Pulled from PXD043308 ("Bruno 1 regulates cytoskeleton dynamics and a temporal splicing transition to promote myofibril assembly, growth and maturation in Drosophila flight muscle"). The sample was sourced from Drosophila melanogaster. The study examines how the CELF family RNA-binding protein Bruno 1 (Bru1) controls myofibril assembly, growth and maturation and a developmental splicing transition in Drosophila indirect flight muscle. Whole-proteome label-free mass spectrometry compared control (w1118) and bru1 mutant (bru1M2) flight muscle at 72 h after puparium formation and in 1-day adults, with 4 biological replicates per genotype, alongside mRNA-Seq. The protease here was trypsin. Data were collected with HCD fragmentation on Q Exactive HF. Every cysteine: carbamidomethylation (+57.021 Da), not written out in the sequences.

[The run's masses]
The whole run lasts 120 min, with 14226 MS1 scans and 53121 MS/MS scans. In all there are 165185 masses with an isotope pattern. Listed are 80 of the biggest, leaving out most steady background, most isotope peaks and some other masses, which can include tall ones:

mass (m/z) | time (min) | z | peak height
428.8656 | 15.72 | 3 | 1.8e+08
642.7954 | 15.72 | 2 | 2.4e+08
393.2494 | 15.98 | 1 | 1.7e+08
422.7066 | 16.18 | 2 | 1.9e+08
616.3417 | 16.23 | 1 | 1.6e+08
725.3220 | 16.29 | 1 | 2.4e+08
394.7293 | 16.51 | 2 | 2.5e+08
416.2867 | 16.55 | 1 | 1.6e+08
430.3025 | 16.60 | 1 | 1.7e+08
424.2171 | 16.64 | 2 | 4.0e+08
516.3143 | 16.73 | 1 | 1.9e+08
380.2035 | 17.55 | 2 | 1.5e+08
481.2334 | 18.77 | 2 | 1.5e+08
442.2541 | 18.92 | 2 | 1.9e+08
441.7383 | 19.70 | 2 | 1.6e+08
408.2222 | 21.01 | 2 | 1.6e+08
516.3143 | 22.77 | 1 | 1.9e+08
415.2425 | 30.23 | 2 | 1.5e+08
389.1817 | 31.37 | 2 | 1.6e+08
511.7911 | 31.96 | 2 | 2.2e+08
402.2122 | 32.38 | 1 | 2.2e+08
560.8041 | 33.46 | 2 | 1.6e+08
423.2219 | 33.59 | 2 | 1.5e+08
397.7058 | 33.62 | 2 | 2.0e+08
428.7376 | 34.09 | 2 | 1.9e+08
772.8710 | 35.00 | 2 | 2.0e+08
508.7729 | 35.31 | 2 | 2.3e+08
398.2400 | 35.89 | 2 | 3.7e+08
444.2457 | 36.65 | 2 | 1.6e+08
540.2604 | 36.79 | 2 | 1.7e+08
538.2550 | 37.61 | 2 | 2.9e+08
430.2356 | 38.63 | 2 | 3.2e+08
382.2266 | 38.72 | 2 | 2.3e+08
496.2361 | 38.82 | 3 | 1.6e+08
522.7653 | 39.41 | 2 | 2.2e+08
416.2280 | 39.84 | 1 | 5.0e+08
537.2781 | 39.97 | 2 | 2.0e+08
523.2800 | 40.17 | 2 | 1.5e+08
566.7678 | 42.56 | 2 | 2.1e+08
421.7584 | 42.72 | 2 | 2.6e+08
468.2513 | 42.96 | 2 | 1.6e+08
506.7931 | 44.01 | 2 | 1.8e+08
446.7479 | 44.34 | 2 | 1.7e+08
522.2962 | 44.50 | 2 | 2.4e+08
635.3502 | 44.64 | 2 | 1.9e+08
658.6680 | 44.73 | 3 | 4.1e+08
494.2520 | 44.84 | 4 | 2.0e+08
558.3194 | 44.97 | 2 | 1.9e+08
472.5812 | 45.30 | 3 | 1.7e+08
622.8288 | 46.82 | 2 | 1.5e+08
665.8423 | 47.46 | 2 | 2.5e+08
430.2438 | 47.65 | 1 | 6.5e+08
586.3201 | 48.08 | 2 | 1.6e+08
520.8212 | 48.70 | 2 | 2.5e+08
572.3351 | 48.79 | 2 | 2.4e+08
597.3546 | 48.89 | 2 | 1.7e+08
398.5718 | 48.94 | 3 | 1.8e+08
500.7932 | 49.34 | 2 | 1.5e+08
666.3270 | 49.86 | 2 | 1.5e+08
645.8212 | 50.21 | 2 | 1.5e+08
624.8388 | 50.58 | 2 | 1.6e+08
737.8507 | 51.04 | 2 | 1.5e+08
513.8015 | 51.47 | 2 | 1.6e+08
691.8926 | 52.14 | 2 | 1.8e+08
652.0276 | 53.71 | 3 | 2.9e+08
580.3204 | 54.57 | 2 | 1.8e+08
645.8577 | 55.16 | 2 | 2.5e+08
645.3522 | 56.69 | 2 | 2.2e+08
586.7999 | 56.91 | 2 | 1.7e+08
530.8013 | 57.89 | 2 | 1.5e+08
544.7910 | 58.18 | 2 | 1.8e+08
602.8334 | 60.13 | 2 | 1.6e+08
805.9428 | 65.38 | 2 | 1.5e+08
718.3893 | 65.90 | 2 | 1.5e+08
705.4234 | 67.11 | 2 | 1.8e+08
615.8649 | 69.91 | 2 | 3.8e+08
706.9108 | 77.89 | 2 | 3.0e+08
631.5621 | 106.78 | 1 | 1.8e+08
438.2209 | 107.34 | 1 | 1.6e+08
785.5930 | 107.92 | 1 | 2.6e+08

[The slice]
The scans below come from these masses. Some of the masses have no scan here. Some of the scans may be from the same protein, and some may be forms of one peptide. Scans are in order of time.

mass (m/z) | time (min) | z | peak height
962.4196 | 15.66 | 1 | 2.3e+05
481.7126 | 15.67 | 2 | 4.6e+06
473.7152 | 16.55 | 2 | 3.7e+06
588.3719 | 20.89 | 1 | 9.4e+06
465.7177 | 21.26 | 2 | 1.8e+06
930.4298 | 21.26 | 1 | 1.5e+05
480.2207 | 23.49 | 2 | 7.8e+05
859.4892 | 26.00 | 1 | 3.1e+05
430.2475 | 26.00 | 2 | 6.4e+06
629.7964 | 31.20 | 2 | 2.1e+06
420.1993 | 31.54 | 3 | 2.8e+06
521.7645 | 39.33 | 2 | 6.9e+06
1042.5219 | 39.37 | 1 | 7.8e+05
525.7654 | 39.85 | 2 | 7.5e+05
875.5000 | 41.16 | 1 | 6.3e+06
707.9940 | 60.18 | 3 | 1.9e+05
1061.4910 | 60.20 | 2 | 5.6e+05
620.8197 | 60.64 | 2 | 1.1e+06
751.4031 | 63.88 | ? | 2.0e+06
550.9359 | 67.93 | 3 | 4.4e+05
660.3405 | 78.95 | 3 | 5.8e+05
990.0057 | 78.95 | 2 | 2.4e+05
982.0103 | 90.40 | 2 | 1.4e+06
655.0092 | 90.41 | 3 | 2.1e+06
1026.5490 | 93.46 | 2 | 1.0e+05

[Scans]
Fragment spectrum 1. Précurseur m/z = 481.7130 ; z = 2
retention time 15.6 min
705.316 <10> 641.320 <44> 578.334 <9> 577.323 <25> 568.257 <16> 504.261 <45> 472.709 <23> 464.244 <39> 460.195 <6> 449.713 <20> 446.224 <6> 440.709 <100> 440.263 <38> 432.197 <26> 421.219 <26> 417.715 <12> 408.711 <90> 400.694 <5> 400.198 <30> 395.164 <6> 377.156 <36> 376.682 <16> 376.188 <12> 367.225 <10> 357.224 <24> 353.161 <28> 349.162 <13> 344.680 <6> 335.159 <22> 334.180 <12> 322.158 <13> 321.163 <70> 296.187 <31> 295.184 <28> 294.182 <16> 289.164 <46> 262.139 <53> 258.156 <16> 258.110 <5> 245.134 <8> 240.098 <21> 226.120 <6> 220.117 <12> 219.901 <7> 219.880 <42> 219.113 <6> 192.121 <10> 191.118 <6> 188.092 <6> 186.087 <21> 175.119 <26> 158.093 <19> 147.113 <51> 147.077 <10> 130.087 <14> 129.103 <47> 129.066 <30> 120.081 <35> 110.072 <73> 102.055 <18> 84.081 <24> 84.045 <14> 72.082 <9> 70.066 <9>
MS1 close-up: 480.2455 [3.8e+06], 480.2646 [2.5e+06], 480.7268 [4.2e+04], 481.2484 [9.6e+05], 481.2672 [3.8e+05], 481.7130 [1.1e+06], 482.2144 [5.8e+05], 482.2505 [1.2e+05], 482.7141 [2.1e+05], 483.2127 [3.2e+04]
Assigned peaks:
y1 +R: 175.119
y2 +M[Oxidation]: 322.158
y3 +V: 421.219
y4 +M[Oxidation]: 568.257
y5 +H: 705.316
y5²⁺: 353.161
b2 +EQ: 258.110
b3 +H: 395.164
y1-NH3: 158.093
y2-CH4SO: 258.156
y3-CH4SO: 357.224
y4-CH4SO: 504.261
y5-CH4SO: 641.320
y5-CH4SO²⁺: 321.163
b2-H2O: 240.098
b3-H2O: 377.156
a1: 102.055
precursor-CH4SO²⁺: 449.713
precursor-H2O²⁺: 472.709
immonium V: 72.082
immonium E-H2O: 84.045
immonium H: 110.072
Shortlist: {"EQHM[Oxidation]VM[Oxidation]R": "firm"}
Protein: DSec61alpha (Sec61alpha, Q8STG9)

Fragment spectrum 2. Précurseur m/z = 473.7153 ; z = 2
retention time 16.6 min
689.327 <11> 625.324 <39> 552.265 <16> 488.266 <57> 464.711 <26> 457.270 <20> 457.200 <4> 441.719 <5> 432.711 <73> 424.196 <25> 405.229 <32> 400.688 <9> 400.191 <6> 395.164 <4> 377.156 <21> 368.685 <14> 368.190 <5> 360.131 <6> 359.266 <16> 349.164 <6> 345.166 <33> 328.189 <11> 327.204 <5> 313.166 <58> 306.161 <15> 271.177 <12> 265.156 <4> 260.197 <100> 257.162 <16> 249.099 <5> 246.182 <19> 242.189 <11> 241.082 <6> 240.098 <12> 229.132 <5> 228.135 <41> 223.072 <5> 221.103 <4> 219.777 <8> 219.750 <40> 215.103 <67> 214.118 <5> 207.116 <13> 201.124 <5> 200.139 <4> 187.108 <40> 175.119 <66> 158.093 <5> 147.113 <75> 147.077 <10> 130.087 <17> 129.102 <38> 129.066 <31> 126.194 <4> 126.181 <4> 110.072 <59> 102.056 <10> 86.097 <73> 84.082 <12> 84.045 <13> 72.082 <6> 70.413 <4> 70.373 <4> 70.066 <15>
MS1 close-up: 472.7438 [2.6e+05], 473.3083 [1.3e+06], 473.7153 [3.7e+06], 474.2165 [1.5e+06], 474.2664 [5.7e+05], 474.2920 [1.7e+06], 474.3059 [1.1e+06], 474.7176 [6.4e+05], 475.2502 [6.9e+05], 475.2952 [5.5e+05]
Compared with scan 1, this peptide measures about 16.00 Da lighter. Recurring here: that scan's b3 and y1. Shifted by that mass, divided by the ion's charge: scan 1's y2 to 306.161, y3 to 405.229, y4 to 552.265, y5 to 689.327, y5²⁺ to 345.166.
Assigned peaks:
y1 +R: 175.119
y2 +M: 306.161
y3 +V: 405.229
y4 +M[Oxidation]: 552.265
y5 +H: 689.327
y5²⁺: 345.166
b3 +EQH: 395.164
y1-NH3: 158.093
y4-CH4SO: 488.266
y5-CH4SO: 625.324
y5-CH4SO²⁺: 313.166
b2-H2O: 240.098
b2-NH3: 241.082
b3-H2O: 377.156
a1: 102.056
precursor-CH4SO²⁺: 441.719
precursor-H2O²⁺: 464.711
immonium V: 72.082
immonium E-H2O: 84.045
immonium H: 110.072
Shortlist: {"EQHM[Oxidation]VMR": "firm"}
Protein: DSec61alpha (Sec61alpha, Q8STG9)

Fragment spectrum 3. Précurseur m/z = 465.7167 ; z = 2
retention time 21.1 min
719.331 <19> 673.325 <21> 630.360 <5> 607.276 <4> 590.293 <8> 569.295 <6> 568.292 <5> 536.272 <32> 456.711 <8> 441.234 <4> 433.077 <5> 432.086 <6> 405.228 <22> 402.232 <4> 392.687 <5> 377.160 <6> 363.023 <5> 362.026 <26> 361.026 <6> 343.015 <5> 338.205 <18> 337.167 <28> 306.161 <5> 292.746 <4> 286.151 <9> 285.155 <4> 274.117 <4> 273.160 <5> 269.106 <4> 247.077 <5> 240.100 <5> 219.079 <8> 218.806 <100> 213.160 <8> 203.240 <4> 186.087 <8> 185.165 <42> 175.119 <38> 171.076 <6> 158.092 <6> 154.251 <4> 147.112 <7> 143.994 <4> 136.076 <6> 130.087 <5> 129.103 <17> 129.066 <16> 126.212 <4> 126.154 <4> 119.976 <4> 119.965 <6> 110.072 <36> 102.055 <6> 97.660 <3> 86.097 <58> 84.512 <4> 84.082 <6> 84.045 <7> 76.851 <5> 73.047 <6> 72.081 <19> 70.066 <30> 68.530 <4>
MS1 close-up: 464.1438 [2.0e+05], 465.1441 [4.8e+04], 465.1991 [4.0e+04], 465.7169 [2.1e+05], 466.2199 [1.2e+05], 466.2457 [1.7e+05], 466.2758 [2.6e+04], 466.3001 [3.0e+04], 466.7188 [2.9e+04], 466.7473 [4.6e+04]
Compared with scan 2, this peptide measures about 16.00 Da lighter. Shared peaks include scan 2's y1, y2 and y3. Shifted by that mass, divided by the ion's charge: that scan's y4 to 536.272, y5 to 673.325, y5²⁺ to 337.167.
Assigned peaks:
y1 +R: 175.119
y2 +M: 306.161
y3 +V: 405.228
y4 +M: 536.272
y5 +H: 673.325
y5²⁺: 337.167
y1-NH3: 158.092
y6-NH3²⁺: 392.687
b2-H2O: 240.100
b3-H2O: 377.160
b5-H2O: 607.276
a1: 102.055
precursor-H2O²⁺: 456.711
immonium V: 72.081
immonium E-H2O: 84.045
immonium H: 110.072
Shortlist: {"EQHMVMR": "firm"}
Protein: DSec61alpha (Sec61alpha, Q8STG9)

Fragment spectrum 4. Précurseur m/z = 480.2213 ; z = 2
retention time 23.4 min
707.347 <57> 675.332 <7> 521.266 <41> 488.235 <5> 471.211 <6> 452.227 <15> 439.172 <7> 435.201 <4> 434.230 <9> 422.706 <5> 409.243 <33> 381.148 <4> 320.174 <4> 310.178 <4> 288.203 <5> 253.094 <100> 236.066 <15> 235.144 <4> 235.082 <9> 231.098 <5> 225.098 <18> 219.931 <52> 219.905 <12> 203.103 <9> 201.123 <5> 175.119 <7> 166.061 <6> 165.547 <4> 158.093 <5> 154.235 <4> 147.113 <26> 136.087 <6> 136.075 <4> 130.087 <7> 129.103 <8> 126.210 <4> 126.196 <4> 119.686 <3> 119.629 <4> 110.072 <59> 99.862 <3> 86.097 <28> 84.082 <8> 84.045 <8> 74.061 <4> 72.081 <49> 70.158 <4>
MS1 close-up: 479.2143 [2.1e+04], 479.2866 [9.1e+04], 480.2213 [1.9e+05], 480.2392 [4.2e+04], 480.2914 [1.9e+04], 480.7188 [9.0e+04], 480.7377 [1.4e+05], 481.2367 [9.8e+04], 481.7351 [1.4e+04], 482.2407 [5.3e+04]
Assigned peaks:
y1 +R: 175.119
y5: 521.266
y6 +W: 707.347
y7²⁺ +H: 422.706
b2 +DH: 253.094
b3 +W: 439.172
y1-NH3: 158.093
b2-H2O: 235.082
a2: 225.098
precursor-H2O²⁺: 471.211
immonium T: 74.061
immonium H: 110.072
Shortlist: {"DHWSTGTR": "firm"}
Protein: Mitochondrial ribonuclease P protein 1 homolog (rswl, Q7JUX9)

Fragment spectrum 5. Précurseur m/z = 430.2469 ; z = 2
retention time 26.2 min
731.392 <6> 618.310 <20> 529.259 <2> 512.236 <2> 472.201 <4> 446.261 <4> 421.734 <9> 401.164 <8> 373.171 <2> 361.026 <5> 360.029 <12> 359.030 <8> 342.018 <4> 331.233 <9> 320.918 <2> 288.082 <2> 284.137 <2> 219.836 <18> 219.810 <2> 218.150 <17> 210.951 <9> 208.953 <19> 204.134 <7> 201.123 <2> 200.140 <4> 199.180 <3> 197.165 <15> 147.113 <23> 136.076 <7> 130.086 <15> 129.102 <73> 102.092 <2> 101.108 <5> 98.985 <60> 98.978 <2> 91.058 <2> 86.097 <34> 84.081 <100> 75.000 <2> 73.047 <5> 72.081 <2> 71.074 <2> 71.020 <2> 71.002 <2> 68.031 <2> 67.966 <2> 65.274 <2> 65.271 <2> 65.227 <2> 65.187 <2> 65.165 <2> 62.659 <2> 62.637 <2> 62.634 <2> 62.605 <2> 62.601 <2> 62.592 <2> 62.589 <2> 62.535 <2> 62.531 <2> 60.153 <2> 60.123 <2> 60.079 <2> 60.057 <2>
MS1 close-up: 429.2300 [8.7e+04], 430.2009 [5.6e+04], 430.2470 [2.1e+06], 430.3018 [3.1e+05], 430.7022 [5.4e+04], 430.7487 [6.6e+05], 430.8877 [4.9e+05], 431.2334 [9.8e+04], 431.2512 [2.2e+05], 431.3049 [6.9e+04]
Assigned peaks:
y1 +K: 147.113
y2 +A: 218.150
y3 +I: 331.233
y4 +D: 446.261
y6 +GD: 618.310
y7 +I: 731.392
b5: 529.259
y1-H2O: 129.102
y1-NH3: 130.086
y2-H2O: 200.140
y2-NH3: 201.123
b5-NH3: 512.236
a1: 101.108
precursor-NH3²⁺: 421.734
int GDD: 288.082
int IGDD: 401.164
immonium K-NH3: 84.081
immonium L/I: 86.097
Shortlist: {"KIGDDIAK": "firm"}
Protein: Large ribosomal subunit protein uL11 (RpL12, Q4V5X9)

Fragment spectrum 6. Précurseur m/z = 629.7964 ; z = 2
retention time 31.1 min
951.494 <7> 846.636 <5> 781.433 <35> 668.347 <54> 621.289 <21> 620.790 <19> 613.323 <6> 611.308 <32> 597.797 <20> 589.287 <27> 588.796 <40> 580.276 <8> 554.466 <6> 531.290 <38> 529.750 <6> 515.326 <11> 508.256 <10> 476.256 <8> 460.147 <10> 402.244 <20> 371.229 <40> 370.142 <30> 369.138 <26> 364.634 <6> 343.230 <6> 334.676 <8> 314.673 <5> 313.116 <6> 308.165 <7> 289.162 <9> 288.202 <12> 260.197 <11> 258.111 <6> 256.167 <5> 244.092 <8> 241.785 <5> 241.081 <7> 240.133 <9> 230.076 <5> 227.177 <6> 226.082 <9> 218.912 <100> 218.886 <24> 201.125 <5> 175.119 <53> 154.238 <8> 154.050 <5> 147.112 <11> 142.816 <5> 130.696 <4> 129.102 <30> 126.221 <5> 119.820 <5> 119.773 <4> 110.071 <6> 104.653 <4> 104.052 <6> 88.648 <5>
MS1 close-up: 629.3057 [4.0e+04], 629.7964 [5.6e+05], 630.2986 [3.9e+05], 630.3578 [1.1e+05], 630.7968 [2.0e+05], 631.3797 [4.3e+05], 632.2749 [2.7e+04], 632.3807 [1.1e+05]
Assigned peaks:
y1 +R: 175.119
y2 +N: 289.162
y3 +L: 402.244
y4 +E: 531.290
y5 +H: 668.347
y5²⁺: 334.676
y6 +I: 781.433
y8²⁺ +SM[Oxidation]: 508.256
b2 +EN: 244.092
y8-CH4SO: 951.494
y8-CH4SO²⁺: 476.256
b2-H2O: 226.082
b3-H2O: 313.116
b4-H2O: 460.147
precursor-CH4SO²⁺: 597.797
precursor-H2O²⁺: 620.790
precursor-NH3²⁺: 621.289
immonium M: 104.052
immonium H: 110.071
Shortlist: {"ENSM[Oxidation]IHELNR": "firm"}
Protein: DSec61alpha (Sec61alpha, Q8STG9)

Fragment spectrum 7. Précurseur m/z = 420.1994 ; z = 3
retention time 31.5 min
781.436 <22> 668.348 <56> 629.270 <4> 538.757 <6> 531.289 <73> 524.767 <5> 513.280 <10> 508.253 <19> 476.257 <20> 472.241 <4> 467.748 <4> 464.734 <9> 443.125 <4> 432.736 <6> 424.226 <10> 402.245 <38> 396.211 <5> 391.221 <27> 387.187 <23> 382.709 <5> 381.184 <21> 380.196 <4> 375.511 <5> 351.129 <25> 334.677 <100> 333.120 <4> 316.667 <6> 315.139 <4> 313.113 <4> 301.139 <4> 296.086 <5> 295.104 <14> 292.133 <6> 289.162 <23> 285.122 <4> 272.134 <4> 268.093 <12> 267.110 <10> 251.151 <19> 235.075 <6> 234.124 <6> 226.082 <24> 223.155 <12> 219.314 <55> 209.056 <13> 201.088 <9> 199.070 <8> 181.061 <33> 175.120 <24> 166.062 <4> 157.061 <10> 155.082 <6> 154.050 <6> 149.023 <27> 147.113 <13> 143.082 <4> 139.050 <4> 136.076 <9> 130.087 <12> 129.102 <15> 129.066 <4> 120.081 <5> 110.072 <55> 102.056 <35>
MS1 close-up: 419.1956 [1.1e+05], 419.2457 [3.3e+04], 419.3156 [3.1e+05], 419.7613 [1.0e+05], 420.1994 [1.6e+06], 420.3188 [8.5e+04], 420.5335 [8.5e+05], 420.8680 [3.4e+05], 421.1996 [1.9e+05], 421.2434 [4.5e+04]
The same neutral mass as scan 6, in a different charge state and at about the same time. The peaks in common include scan 6's y1, y2, y3, y4, y5, y5²⁺, y6 and y8²⁺.
Assigned peaks:
y1 +R: 175.120
y2 +N: 289.162
y3 +L: 402.245
y4 +E: 531.289
y5 +H: 668.348
y5²⁺: 334.677
y6 +I: 781.436
y6²⁺: 391.221
y7²⁺ +M[Oxidation]: 464.734
y8²⁺ +S: 508.253
y2-NH3: 272.134
y4-H2O: 513.280
y6-NH3²⁺: 382.709
y7-CH4SO²⁺: 432.736
y8-CH4SO²⁺: 476.257
b2-H2O: 226.082
b3-H2O: 313.113
a1: 102.056
int IH-CO: 223.155
int SM[Oxidation]: 235.075
int IH: 251.151
int HE: 267.110
int IHE: 380.196
immonium H: 110.072
Shortlist: {"ENSM[Oxidation]IHELNR": "firm"}
Protein: DSec61alpha (Sec61alpha, Q8STG9)

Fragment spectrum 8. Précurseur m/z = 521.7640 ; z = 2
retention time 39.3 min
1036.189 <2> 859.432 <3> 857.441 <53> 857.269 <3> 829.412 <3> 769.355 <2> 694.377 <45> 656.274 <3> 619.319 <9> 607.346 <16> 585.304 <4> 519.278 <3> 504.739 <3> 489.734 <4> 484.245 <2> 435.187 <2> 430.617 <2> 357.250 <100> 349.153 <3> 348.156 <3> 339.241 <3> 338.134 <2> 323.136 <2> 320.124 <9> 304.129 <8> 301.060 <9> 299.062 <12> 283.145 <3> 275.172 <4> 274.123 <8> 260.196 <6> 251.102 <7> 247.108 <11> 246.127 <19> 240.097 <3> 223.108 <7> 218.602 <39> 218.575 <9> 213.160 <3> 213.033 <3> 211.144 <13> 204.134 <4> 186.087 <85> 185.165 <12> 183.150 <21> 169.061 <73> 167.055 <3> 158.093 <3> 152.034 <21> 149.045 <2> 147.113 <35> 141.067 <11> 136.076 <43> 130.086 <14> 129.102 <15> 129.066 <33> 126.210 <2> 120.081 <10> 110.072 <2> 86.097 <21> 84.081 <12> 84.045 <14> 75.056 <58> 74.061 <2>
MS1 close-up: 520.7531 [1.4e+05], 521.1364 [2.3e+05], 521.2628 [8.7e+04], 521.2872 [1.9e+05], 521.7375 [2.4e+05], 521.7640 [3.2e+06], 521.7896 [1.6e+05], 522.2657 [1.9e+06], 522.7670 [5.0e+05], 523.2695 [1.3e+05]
Assigned peaks:
y1 +K: 147.113
y2 +I: 260.196
y3 +P: 357.250
y5 +SY: 607.346
y6 +S: 694.377
y7 +Y: 857.441
b2 +GQ: 186.087
b3 +Y: 349.153
y1-H2O: 129.102
y1-NH3: 130.086
y3-H2O: 339.241
y8-H2O²⁺: 484.245
b2-NH3: 169.061
a2: 158.093
int PI-CO: 183.150
int PI: 211.144
int YS-CO: 223.108
int YS: 251.102
int YSS-H2O: 320.124
int YSS: 338.134
int SYP: 348.156
int SSYP: 435.187
immonium Q-NH3: 84.045
immonium K-NH3: 84.081
immonium L/I: 86.097
immonium Y: 136.076
Shortlist: {"GQYSSYPIK": "firm"}
Protein: DSec61alpha (Sec61alpha, Q8STG9)

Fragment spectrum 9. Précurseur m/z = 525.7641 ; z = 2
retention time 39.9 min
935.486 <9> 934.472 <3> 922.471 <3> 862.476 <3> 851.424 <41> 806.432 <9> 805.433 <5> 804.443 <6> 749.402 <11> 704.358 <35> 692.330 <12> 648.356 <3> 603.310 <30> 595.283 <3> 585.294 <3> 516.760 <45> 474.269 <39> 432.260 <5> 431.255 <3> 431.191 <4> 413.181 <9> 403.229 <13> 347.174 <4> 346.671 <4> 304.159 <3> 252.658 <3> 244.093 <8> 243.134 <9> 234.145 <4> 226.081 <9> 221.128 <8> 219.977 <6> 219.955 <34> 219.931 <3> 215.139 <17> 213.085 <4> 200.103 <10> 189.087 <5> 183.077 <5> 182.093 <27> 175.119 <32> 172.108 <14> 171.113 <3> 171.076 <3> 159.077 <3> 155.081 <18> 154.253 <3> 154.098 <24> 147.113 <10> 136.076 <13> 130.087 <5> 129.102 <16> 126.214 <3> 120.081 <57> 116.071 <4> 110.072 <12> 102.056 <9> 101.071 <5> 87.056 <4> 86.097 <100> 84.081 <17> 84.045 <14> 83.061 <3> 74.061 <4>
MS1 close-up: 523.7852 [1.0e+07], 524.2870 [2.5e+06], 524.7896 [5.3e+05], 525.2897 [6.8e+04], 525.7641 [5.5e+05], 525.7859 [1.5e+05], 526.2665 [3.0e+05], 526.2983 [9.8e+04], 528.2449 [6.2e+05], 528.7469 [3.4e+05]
Assigned peaks:
y1 +R: 175.119
y2 +E: 304.159
y3 +V: 403.229
y4 +A: 474.269
y5 +E: 603.310
y6 +T: 704.358
y7 +F: 851.424
y8 +A: 922.471
b2 +QA: 200.103
b3 +F: 347.174
y5-H2O: 585.294
b2-H2O: 182.093
b2-NH3: 183.077
b4-NH3: 431.191
a1: 101.071
a2: 172.108
precursor-H2O²⁺: 516.760
int AV: 171.113
immonium T: 74.061
immonium E-H2O: 84.045
immonium E: 102.056
immonium F: 120.081
Shortlist: {"QAFTEAVER": "firm"}
Protein: AP-1 complex subunit gamma (AP-1gamma, Q7KVR8)

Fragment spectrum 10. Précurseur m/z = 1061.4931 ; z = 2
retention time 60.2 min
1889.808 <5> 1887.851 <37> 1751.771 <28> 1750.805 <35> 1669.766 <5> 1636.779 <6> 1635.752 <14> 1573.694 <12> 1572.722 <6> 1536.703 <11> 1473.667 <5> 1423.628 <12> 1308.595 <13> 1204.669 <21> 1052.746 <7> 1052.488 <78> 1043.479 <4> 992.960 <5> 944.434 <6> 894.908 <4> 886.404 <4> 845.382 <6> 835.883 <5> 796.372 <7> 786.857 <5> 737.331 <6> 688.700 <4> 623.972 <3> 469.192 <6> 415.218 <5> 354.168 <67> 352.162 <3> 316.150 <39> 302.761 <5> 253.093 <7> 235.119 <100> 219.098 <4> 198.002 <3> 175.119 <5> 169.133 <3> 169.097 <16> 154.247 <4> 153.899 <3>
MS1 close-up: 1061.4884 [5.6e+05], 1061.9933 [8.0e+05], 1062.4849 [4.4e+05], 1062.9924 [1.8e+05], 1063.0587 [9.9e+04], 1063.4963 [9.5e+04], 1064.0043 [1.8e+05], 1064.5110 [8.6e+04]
Assigned peaks:
y2 +AE: 219.098
y3 +P: 316.150
y4 +V: 415.218
y12: 1308.595
y13 +D: 1423.628
y14 +I: 1536.703
y16 +DV: 1750.805
y17 +H: 1887.851
y17²⁺: 944.434
y18²⁺ +P: 992.960
b2 +HP: 235.119
b3-H2O: 354.168
b4-H2O: 469.192
b7-H2O: 796.372
b15-H2O²⁺: 845.382
b16-H2O²⁺: 894.908
precursor-H2O²⁺: 1052.488
int PA: 169.097
int HD: 253.093
int HDV: 352.162
Shortlist: {"HPHDVIDELNEGSIEVPAE plus a sodium ion in place of a proton (+21.982 Da), site not determined": "good"}
Protein: Large ribosomal subunit protein uL11 (RpL12, Q4V5X9)

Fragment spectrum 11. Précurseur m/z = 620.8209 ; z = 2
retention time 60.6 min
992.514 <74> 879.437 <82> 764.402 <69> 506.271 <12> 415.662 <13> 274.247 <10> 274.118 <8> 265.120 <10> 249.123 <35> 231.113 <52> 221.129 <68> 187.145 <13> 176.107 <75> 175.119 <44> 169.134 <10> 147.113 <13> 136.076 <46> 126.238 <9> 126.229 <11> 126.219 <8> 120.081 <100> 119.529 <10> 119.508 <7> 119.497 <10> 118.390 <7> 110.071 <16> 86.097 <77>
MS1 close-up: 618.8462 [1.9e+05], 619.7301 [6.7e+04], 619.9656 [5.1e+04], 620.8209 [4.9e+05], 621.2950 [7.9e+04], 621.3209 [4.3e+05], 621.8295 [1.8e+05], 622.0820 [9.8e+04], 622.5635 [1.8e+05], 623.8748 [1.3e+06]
Assigned peaks:
y1 +R: 175.119
y6: 764.402
y7 +D: 879.437
y8 +L: 992.514
b2 +FT: 249.123
b2-H2O: 231.113
a2: 221.129
immonium L/I: 86.097
immonium F: 120.081
Shortlist: {"FTLDTNNFIR": "good"}
Protein: Acireductone dioxygenase (Adi1, Q6AWN0)

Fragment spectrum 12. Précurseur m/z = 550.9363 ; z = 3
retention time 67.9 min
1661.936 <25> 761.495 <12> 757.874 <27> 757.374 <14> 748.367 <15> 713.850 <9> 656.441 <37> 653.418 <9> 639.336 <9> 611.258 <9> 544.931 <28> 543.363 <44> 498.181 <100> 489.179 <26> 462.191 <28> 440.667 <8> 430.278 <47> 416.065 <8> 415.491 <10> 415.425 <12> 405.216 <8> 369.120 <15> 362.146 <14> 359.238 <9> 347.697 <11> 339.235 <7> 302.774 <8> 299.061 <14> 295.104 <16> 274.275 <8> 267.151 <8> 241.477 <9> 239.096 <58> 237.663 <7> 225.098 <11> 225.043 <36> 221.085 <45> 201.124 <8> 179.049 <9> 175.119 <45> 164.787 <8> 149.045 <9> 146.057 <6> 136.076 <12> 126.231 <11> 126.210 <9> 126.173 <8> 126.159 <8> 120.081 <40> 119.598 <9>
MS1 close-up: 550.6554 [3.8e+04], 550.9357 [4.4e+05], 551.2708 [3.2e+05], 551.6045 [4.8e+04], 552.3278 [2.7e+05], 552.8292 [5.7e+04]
Assigned peaks:
y1 +R: 175.119
y3 +IA: 359.238
y4 +A: 430.278
y5 +L: 543.363
y6 +I: 656.441
y7²⁺ +D[Cation:Ca]: 405.216
y13²⁺: 713.850
y14²⁺ +S: 757.374
b2 +HS: 225.098
b9²⁺: 498.181
b11²⁺ +IL: 611.258
y14-H2O²⁺: 748.367
b9-H2O²⁺: 489.179
precursor-H2O³⁺: 544.931
immonium F: 120.081
Shortlist: {"HSGNIGFEDILAIAR + a calcium ion in place of two protons (+37.947 Da) (site open)": "good"}
Protein: Large ribosomal subunit protein uL11 (RpL12, Q4V5X9)

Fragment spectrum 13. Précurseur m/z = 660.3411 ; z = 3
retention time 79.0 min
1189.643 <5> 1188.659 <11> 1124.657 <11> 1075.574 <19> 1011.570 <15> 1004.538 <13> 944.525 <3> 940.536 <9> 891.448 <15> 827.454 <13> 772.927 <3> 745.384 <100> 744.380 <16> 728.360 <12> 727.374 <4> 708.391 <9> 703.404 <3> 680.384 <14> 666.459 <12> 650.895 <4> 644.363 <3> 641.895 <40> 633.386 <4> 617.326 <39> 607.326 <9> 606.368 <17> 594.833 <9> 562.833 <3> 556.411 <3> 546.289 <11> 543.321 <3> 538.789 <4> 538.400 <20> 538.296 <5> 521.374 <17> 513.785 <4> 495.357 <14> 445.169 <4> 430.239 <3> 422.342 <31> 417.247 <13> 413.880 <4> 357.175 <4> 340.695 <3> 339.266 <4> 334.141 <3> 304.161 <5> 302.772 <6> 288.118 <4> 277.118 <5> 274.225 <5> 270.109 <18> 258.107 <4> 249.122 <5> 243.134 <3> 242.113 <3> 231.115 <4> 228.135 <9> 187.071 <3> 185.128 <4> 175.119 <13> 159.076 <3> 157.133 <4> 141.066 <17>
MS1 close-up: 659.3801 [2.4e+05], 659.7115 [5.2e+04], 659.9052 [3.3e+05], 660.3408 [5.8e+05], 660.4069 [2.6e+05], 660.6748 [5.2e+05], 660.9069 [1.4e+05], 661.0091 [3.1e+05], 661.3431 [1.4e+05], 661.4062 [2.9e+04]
Assigned peaks:
y1 +R: 175.119
y5: 607.326
y5²⁺: 304.161
y6 +H: 744.380
y7 +F: 891.448
y8 +L: 1004.538
y9 +A: 1075.574
y9²⁺: 538.296
y10 +I: 1188.659
y10²⁺: 594.833
y11²⁺ +V: 644.363
y13²⁺ +GA: 708.391
y14²⁺ +E: 772.927
b2 +GT: 159.076
b3 +E: 288.118
y4-CH4SO: 430.239
y5-CH4SO: 543.321
y6-CH4SO: 680.384
y7-CH4SO: 827.454
y8-CH4SO: 940.536
y9-CH4SO: 1011.570
y10-CH4SO: 1124.657
y10-CH4SO²⁺: 562.833
b2-H2O: 141.066
b3-H2O: 270.109
int GAV: 228.135
int EGA: 258.107
int FEG: 334.141
int EGAV: 357.175
Shortlist: {"GTEFEGAVIALFHLM[Oxidation]ATR": "firm"}
Protein: DSec61alpha (Sec61alpha, Q8STG9)

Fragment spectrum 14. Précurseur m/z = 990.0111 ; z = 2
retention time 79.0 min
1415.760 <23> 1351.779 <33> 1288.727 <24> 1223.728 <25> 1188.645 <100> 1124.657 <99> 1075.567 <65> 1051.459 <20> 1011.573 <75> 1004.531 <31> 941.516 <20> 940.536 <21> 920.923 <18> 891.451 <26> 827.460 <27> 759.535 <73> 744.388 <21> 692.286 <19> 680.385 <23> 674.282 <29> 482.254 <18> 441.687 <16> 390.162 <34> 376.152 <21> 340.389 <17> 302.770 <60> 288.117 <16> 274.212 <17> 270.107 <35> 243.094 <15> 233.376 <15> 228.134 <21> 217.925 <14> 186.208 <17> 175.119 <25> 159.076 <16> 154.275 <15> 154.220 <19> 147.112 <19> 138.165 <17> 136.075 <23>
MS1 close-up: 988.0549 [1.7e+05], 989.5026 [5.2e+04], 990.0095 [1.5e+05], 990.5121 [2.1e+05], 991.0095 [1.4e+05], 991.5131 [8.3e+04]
The same neutral mass as scan 13, in a different charge state and at about the same time. The peaks in common include that scan's b2, b3, y1, y6, y7, y8, y9 and y10.
Assigned peaks:
y1 +R: 175.119
y6: 744.388
y7 +F: 891.451
y8 +L: 1004.531
y9 +A: 1075.567
y10 +I: 1188.645
y13 +GAV: 1415.760
b2 +GT: 159.076
b3 +E: 288.117
b7: 692.286
y6-CH4SO: 680.385
y8-CH4SO: 940.536
y9-CH4SO: 1011.573
y10-CH4SO: 1124.657
y11-CH4SO: 1223.728
y13-CH4SO: 1351.779
b3-H2O: 270.107
b7-H2O: 674.282
int GAV: 228.134
Shortlist: {"GTEFEGAVIALFHLM[Oxidation]ATR": "firm"}
Protein: DSec61alpha (Sec61alpha, Q8STG9)

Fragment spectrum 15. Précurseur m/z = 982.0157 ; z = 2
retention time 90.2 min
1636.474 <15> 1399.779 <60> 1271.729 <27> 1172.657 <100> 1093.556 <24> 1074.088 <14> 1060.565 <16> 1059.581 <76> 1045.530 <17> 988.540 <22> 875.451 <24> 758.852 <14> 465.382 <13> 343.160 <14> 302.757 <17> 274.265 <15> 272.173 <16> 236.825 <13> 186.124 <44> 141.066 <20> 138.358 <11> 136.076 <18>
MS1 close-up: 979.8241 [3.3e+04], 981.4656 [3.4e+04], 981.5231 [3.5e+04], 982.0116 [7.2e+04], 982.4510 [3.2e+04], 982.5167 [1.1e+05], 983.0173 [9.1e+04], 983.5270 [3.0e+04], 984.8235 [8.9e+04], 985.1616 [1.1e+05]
Relative to scan 13, this peptide measures about 15.98 Da lighter. Shifted by that mass: that scan's y7 to 875.451, y8 to 988.540, y9 to 1059.581, y10 to 1172.657.
Assigned peaks:
y7: 875.451
y8 +L: 988.540
y9 +A: 1059.581
y10 +I: 1172.657
y11 +V: 1271.729
y13 +GA: 1399.779
b2-H2O: 141.066
Shortlist: {"GTEFEGAVIALFHLMATR": "good"}
Protein: DSec61alpha (Sec61alpha, Q8STG9)

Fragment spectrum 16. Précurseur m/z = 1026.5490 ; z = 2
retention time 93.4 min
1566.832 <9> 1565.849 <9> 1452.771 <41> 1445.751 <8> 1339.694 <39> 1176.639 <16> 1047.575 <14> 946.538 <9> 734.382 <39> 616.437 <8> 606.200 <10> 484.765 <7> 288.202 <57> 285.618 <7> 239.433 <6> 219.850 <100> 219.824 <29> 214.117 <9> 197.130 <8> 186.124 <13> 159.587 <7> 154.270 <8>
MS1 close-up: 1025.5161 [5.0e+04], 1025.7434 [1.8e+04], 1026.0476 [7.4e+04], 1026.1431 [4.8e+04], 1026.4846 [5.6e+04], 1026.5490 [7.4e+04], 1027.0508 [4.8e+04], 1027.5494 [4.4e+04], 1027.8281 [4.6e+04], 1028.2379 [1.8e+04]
Assigned peaks:
y2 +IR: 288.202
y6: 734.382
y8 +VL: 946.538
y9 +T: 1047.575
y10 +E: 1176.639
y11 +Y: 1339.694
y12 +L: 1452.771
y13 +I: 1565.849
b2 +NV: 214.117
a2: 186.124
Shortlist: {"NVGNTILYETVLSIMDIR via the M+1 peak": "firm"}
Protein: AP-1 complex subunit gamma (AP-1gamma, Q7KVR8)

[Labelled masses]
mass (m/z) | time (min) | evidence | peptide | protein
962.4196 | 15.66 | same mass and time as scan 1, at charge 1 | EQHM[Oxidation]VM[Oxidation]R | Sec61alpha
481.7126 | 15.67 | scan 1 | EQHM[Oxidation]VM[Oxidation]R | Sec61alpha
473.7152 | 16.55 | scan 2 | EQHM[Oxidation]VMR | Sec61alpha
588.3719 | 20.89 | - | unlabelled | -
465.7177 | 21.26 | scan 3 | EQHMVMR | Sec61alpha
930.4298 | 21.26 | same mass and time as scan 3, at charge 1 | EQHMVMR | Sec61alpha
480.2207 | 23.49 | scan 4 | DHWSTGTR | rswl
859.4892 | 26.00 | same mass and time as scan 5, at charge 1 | KIGDDIAK | RpL12
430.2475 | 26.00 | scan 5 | KIGDDIAK | RpL12
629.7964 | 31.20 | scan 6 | ENSM[Oxidation]IHELNR | Sec61alpha
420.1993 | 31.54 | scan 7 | ENSM[Oxidation]IHELNR | Sec61alpha
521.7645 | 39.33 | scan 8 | GQYSSYPIK | Sec61alpha
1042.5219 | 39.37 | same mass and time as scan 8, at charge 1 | GQYSSYPIK | Sec61alpha
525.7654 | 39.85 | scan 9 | QAFTEAVER | AP-1gamma
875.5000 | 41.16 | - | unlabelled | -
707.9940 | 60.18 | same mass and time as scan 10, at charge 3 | HPHDVIDELNEGSIEVPAE with a sodium ion in place of a proton (+21.982 Da) (unlocalised) | RpL12
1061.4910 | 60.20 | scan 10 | HPHDVIDELNEGSIEVPAE plus a sodium ion in place of a proton (+21.982 Da), site not determined | RpL12
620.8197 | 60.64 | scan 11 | FTLDTNNFIR | Adi1
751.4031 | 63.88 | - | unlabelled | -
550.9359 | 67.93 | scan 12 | HSGNIGFEDILAIAR and a calcium ion in place of two protons (+37.947 Da), position not fixed by the fragments | RpL12
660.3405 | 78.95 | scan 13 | GTEFEGAVIALFHLM[Oxidation]ATR | Sec61alpha
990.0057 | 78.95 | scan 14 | GTEFEGAVIALFHLM[Oxidation]ATR | Sec61alpha
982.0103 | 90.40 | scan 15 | GTEFEGAVIALFHLMATR | Sec61alpha
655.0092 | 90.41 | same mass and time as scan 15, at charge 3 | GTEFEGAVIALFHLMATR | Sec61alpha
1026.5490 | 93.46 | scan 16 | NVGNTILYETVLSIMDIR via the M+1 peak | AP-1gamma

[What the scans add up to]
- Scans 1, 2, 3, 6, 7, 8, 13, 14 and 15: 4 peptides of DSec61alpha (Sec61alpha, Q8STG9). These scans cover residues 206-223, 274-282, 396-402 and 406-415 of its 476 residues.
- Scans 5, 10 and 12: 3 peptides of Large ribosomal subunit protein uL11 (RpL12, Q4V5X9). These scans cover residues 183-190, 242-256 and 289-307 of its 307 residues.
- Scans 9 and 16: 2 peptides of AP-1 complex subunit gamma (AP-1gamma, Q7KVR8). These scans cover residues 31-39 and 330-347 of its 982 residues.